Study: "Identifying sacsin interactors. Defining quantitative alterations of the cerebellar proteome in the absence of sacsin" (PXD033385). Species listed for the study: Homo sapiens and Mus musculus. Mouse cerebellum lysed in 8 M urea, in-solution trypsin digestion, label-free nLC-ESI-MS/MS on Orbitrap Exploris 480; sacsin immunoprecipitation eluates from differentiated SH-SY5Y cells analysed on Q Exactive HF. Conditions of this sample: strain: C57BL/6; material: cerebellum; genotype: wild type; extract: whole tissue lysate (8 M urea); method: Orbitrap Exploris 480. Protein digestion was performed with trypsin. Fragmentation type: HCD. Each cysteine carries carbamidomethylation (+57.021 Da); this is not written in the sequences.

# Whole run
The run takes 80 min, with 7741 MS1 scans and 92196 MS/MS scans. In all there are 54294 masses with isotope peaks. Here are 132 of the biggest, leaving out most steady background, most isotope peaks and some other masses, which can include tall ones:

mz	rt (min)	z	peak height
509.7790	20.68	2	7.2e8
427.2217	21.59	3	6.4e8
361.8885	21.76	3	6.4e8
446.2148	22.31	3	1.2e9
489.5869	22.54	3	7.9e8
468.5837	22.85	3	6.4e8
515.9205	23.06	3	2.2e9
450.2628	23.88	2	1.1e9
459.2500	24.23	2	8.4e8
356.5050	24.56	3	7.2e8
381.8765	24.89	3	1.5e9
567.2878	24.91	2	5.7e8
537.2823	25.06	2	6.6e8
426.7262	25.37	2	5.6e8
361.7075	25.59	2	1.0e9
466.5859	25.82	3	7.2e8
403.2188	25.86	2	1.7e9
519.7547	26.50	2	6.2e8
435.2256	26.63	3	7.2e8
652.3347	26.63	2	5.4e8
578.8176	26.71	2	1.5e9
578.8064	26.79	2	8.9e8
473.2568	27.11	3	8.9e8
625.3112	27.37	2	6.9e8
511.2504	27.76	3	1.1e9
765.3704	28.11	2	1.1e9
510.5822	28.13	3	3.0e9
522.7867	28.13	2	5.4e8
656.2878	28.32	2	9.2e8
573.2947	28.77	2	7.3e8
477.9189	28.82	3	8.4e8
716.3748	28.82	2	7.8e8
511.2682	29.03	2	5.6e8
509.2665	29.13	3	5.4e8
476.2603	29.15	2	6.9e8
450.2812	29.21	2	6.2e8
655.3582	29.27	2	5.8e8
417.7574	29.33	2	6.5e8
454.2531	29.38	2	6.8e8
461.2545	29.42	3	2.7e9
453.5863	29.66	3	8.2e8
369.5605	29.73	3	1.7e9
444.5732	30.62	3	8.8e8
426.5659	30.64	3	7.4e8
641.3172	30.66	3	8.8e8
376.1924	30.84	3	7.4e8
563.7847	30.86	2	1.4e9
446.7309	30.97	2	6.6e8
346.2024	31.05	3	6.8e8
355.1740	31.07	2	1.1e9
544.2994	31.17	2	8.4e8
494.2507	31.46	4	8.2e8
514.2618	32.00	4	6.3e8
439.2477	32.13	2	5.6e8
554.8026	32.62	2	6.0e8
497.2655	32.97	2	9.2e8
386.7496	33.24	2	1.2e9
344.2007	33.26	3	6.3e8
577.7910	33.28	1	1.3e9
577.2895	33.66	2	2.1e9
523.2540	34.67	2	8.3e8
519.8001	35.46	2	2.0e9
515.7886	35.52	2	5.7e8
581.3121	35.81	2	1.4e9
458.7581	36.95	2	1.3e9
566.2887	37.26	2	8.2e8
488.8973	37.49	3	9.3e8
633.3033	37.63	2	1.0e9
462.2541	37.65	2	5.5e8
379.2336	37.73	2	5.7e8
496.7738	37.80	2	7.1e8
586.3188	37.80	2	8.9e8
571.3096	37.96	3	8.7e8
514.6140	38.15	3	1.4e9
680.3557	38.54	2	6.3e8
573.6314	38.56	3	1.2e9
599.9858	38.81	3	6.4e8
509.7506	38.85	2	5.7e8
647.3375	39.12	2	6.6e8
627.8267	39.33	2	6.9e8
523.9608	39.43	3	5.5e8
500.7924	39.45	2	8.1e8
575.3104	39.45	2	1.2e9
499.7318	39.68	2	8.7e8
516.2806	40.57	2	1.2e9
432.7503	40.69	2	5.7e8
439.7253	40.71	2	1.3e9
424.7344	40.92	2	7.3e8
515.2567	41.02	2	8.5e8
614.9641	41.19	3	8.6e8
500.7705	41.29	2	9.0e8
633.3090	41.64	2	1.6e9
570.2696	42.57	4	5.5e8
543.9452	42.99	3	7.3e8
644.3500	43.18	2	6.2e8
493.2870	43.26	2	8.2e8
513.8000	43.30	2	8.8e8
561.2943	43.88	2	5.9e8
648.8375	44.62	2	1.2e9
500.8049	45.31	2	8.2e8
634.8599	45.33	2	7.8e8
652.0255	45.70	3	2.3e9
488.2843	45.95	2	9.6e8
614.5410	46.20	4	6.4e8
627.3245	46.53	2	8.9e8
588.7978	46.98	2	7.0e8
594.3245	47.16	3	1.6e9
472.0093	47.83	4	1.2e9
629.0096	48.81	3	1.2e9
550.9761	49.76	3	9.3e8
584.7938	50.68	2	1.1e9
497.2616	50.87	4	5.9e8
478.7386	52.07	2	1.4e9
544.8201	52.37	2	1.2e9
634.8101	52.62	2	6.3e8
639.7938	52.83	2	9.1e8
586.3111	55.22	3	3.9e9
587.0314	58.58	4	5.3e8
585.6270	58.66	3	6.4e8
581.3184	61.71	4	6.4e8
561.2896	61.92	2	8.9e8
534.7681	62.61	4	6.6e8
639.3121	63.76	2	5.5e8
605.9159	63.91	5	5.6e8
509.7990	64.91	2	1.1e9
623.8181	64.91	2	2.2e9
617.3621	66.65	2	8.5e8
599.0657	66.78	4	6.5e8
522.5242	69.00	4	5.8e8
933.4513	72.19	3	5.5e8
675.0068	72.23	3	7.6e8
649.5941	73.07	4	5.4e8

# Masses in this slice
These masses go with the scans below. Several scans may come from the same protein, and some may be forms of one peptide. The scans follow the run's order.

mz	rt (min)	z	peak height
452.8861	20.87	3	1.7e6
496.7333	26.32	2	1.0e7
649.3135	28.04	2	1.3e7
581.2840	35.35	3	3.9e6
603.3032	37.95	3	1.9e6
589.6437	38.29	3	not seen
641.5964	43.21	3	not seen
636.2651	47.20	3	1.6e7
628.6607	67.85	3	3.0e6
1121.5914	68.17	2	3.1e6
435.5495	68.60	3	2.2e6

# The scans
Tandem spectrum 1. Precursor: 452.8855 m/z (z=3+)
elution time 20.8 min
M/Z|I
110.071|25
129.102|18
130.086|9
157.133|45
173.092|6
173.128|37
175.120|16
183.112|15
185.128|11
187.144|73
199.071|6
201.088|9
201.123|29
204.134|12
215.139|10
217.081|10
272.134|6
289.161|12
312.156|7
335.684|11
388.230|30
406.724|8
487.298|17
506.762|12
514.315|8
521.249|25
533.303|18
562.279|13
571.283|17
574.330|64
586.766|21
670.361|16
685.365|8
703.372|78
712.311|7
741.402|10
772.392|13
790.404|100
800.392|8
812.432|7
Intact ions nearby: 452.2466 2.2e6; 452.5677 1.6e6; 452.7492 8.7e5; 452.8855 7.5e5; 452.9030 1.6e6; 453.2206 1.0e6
Interpretation: AIMGSGKEDYTGK
Certainty: 90%
Protein: Spermine synthase (Sms, P97355)
Interpreted peaks: 204.134 -> y2; 712.311 -> y6; 521.249 -> y10++; 586.766 -> y11++; 185.128 -> b2; 129.102 -> y1-H2O; 130.086 -> y1-NH3; 157.133 -> a2

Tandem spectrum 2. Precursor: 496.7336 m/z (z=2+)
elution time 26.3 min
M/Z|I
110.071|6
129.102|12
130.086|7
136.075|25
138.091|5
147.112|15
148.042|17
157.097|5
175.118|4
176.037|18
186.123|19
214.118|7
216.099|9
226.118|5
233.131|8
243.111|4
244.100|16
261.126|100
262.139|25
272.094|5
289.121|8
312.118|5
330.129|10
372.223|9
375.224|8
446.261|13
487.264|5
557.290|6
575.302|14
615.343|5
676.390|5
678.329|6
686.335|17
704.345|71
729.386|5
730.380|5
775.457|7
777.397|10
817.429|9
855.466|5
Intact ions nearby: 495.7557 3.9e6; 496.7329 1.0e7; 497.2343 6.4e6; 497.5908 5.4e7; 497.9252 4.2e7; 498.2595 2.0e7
Interpretation: [Acetyl]-M[Oxidation]VEEEVAK
Certainty: 99%
Protein: Doublesex- and mab-3-related transcription factor C1 (Dmrtc1, Q9D9R7)
Interpreted peaks: 147.112 -> y1; 446.261 -> y4; 575.302 -> y5; 704.345 -> y6; 289.121 -> b2; 129.102 -> y1-H2O; 130.086 -> y1-NH3; 557.290 -> y5-H2O; 686.335 -> y6-H2O; 261.126 -> a2

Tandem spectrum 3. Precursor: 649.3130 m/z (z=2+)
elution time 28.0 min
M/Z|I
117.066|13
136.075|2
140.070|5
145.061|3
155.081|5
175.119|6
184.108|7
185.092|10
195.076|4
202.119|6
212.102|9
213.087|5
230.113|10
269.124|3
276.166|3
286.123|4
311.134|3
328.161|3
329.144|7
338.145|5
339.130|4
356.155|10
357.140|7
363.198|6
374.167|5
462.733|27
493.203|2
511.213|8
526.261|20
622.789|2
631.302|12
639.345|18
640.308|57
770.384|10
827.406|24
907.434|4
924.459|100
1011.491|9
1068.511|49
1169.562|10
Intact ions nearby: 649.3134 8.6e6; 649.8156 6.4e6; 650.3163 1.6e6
Interpretation: QTGSPGMIYSTR
Certainty: 99%
Protein: Voltage-gated potassium channel subunit beta-2 (Kcnab2, P62482)
Interpreted peaks: 175.119 -> y1; 276.166 -> y2; 363.198 -> y3; 526.261 -> y4; 639.345 -> y5; 770.384 -> y6; 827.406 -> y7; 924.459 -> y8; 462.733 -> y8++; 1011.491 -> y9; 1068.511 -> y10; 1169.562 -> y11; 230.113 -> b2; 374.167 -> b4; 907.434 -> y8-NH3; 212.102 -> b2-H2O; 213.087 -> b2-NH3; 269.124 -> b3-H2O; 356.155 -> b4-H2O; 357.140 -> b4-NH3; 511.213 -> b6-NH3; 202.119 -> a2; 640.308 -> p-H2O++; 117.066 -> int. GS-CO; 145.061 -> int. GS; 155.081 -> int. PG; 185.092 -> int. SP; 286.123 -> int. PGM; 136.075 -> Y immonium

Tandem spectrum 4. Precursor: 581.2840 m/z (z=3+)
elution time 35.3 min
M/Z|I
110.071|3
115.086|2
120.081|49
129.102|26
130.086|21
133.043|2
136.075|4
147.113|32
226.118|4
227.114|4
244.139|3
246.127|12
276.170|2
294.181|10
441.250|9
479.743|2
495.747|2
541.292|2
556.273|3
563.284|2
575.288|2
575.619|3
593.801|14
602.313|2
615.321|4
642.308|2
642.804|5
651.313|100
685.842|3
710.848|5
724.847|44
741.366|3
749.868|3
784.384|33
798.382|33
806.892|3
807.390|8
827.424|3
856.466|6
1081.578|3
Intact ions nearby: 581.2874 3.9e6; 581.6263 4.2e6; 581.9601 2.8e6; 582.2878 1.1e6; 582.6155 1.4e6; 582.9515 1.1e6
Interpretation: CLTDGNPQPHFTINK
Certainty: 60%
Protein: Cell surface glycoprotein MUC18 (Mcam, Q8R2Y2), if the peptide is right
Interpreted peaks: 147.113 -> y1; 856.466 -> y7; 1081.578 -> y9; 541.292 -> y9++; 129.102 -> y1-H2O; 130.086 -> y1-NH3; 133.043 -> a1; 246.127 -> a2; 110.071 -> H immonium; 120.081 -> F immonium

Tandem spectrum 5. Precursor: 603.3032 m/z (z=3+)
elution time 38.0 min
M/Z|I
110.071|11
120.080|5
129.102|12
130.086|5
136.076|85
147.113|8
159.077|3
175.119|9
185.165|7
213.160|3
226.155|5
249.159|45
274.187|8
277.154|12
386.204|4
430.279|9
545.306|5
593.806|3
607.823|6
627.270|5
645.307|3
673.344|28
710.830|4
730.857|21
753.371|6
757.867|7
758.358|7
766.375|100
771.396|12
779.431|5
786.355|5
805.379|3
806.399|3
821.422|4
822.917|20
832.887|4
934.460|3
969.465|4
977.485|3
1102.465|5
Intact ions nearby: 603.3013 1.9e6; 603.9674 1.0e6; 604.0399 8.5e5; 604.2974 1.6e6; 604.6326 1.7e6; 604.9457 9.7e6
Interpretation: YLADMNYVHRDLAAR
Certainty: 99%
Protein: Ephrin type-B receptor 2 (Ephb2, P54763)
Interpreted peaks: 175.119 -> y1; 430.279 -> y4; 545.306 -> y5; 607.823 -> y10++; 673.344 -> y11++; 730.857 -> y12++; 766.375 -> y13++; 822.917 -> y14++; 277.154 -> b2; 757.867 -> y13-NH3++; 249.159 -> a2; 110.071 -> H immonium; 136.076 -> Y immonium

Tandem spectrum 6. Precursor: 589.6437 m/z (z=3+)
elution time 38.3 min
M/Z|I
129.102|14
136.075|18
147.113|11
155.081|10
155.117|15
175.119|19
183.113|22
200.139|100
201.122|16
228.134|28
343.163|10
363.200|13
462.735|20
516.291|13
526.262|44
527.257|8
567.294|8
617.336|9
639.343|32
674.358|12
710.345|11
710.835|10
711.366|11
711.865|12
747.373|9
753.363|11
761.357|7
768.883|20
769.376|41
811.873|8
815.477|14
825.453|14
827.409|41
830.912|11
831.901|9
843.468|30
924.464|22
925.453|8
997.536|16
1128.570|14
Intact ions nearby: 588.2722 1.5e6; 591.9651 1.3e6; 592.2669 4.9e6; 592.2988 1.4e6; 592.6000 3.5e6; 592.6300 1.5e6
Against scan 3, this peptide measures about 469.30 Da heavier. Shared peaks include scan 3's y1, y3, y4, y5, y7, y8 and y8++. Shifted by that mass: scan 3's b4 to 843.468 (b8 here).
Interpretation: LSLRQTGSPGMIYSTR
Certainty: 99%
Protein: Voltage-gated potassium channel subunit beta-2 (Kcnab2, P62482)
Interpreted peaks: 175.119 -> y1; 363.200 -> y3; 526.262 -> y4; 639.343 -> y5; 827.409 -> y7; 924.464 -> y8; 462.735 -> y8++; 201.122 -> b2; 843.468 -> b8; 997.536 -> b10; 1128.570 -> b11; 753.363 -> y6-NH3; 183.113 -> b2-H2O; 825.453 -> b8-H2O; 815.477 -> a8; 155.081 -> int. PG; 343.163 -> int. TGSP; 136.075 -> Y immonium

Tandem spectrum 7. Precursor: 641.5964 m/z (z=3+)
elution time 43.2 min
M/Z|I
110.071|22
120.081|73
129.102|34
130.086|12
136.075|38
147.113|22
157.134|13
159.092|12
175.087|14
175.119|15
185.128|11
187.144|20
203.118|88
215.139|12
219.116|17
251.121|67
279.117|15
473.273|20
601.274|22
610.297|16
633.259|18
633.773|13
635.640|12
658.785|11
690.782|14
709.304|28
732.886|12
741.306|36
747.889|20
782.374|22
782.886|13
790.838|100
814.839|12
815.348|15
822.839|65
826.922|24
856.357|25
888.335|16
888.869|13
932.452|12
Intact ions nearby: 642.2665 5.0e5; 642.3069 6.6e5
Interpretation: FMYTDWADRDNGEM[Oxidation]R
Certainty: 90%
Protein: Neuroligin-2 (Nlgn2, Q69ZK9)
Interpreted peaks: 175.119 -> y1; 690.782 -> y11++; 741.306 -> y12++; 822.839 -> y13++; 279.117 -> b2; 658.785 -> y11-CH4SO++; 709.304 -> y12-CH4SO++; 790.838 -> y13-CH4SO++; 251.121 -> a2; 120.081 -> F immonium; 136.075 -> Y immonium; 159.092 -> W immonium

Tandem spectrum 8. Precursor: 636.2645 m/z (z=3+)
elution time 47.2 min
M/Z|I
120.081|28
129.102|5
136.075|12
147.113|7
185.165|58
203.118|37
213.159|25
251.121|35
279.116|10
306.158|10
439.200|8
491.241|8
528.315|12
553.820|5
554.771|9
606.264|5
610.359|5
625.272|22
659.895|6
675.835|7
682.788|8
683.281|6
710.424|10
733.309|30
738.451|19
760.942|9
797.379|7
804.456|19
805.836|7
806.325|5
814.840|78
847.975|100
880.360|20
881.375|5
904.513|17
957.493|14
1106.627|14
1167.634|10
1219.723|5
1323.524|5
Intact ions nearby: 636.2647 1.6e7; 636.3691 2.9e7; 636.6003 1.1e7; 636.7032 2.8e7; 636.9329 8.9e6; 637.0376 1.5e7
Relative to scan 7, the neutral mass is about 16.00 Da lighter. Shared peaks include that scan's b2. Shifted by that mass, divided by the ion's charge: scan 7's y11++ to 682.788, y12++ to 733.309, y13++ to 814.840.
Interpretation: FMYTDWADRDNGEMR
Certainty: 99%
Protein: Neuroligin-2 (Nlgn2, Q69ZK9)
Interpreted peaks: 306.158 -> y2; 606.264 -> y5; 439.200 -> y7++; 625.272 -> y10++; 682.788 -> y11++; 733.309 -> y12++; 814.840 -> y13++; 880.360 -> y14++; 279.116 -> b2; 805.836 -> y13-H2O++; 806.325 -> y13-NH3++; 251.121 -> a2; 120.081 -> F immonium; 136.075 -> Y immonium

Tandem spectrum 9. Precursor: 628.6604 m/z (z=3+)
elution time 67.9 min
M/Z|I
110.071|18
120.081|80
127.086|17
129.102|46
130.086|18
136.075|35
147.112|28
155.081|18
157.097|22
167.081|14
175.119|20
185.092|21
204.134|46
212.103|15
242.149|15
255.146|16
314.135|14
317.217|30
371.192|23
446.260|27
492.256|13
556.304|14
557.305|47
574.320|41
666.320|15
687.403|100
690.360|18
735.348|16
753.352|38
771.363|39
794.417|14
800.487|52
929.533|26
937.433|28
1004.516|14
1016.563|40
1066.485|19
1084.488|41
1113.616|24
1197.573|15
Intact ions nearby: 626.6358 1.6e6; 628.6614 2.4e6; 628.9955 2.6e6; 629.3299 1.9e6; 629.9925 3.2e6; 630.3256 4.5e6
Interpretation: GPGAGGLSSSPSEILQELGK
Certainty: 99%
Protein: Glutaminase kidney isoform, mitochondrial (Gls, D3Z7P3)
Interpreted peaks: 147.112 -> y1; 204.134 -> y2; 317.217 -> y3; 446.260 -> y4; 574.320 -> y5; 687.403 -> y6; 800.487 -> y7; 929.533 -> y8; 1016.563 -> y9; 1113.616 -> y10; 557.305 -> y10++; 155.081 -> b2; 212.103 -> b3; 771.363 -> b10; 1084.488 -> b13; 1197.573 -> b14; 129.102 -> y1-H2O; 130.086 -> y1-NH3; 556.304 -> y5-H2O; 492.256 -> b7-H2O; 666.320 -> b9-H2O; 753.352 -> b10-H2O; 937.433 -> b12-H2O; 1066.485 -> b13-H2O; 127.086 -> a2; 157.097 -> int. SP-CO; 167.081 -> int. SP-H2O; 185.092 -> int. SP; 242.149 -> int. LQ; 314.135 -> int. PSE; 371.192 -> int. LQE

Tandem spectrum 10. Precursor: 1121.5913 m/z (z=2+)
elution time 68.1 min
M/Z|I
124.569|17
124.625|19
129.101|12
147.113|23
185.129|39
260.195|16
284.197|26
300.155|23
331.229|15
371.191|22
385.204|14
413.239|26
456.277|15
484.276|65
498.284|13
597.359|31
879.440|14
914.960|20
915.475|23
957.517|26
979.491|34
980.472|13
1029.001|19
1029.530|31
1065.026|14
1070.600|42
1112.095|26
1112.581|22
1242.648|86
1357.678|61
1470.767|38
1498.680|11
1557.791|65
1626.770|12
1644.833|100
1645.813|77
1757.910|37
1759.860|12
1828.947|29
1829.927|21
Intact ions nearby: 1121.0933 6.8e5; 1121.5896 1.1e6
Interpretation: none found

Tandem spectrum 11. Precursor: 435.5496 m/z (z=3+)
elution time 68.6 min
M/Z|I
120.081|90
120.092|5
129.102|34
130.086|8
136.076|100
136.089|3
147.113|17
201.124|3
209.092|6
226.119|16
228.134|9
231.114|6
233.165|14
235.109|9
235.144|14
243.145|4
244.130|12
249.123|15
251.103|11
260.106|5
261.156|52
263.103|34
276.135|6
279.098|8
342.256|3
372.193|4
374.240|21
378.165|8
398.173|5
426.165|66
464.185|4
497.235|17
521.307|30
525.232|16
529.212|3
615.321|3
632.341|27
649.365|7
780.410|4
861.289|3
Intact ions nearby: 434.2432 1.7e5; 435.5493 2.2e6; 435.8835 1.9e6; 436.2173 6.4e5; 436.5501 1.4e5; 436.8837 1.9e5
Interpretation: FDYVMQFLNK
Certainty: 99%
Protein: Glutaminase kidney isoform, mitochondrial (Gls, D3Z7P3)
Interpreted peaks: 147.113 -> y1; 261.156 -> y2; 374.240 -> y3; 521.307 -> y4; 649.365 -> y5; 780.410 -> y6; 263.103 -> b2; 426.165 -> b3; 525.232 -> b4; 129.102 -> y1-H2O; 130.086 -> y1-NH3; 243.145 -> y2-H2O; 244.130 -> y2-NH3; 632.341 -> y5-NH3; 235.109 -> a2; 398.173 -> a3; 497.235 -> a4; 228.134 -> int. LN; 231.114 -> int. VM; 251.103 -> int. DY-CO; 260.106 -> int. MQ; 276.135 -> int. QF; 279.098 -> int. DY; 378.165 -> int. DYV; 120.081 -> F immonium; 136.076 -> Y immonium

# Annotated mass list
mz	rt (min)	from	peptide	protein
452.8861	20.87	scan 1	AIMGSGKEDYTGK	Sms
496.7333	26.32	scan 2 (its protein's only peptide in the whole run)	[Acetyl]-M[Oxidation]VEEEVAK	Dmrtc1 (rests on one peptide)
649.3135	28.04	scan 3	QTGSPGMIYSTR	Kcnab2
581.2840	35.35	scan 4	CLTDGNPQPHFTINK (uncertain)	Mcam, if the peptide is right
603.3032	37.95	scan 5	YLADMNYVHRDLAAR	Ephb2
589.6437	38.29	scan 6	LSLRQTGSPGMIYSTR	Kcnab2
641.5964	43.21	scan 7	FMYTDWADRDNGEM[Oxidation]R	Nlgn2
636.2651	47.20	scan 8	FMYTDWADRDNGEMR	Nlgn2
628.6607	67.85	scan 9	GPGAGGLSSSPSEILQELGK	Gls
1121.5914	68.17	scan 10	no label	-
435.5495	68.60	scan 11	FDYVMQFLNK	Gls

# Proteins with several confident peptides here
- Scans 3 and 6: 2 peptides of Voltage-gated potassium channel subunit beta-2 (Kcnab2, P62482). These scans cover residues 13-28 of its 367 residues.
- Scans 9 and 11: 2 peptides of Glutaminase kidney isoform, mitochondrial (Gls, D3Z7P3). These scans cover residues 66-85 and 360-369 of its 674 residues.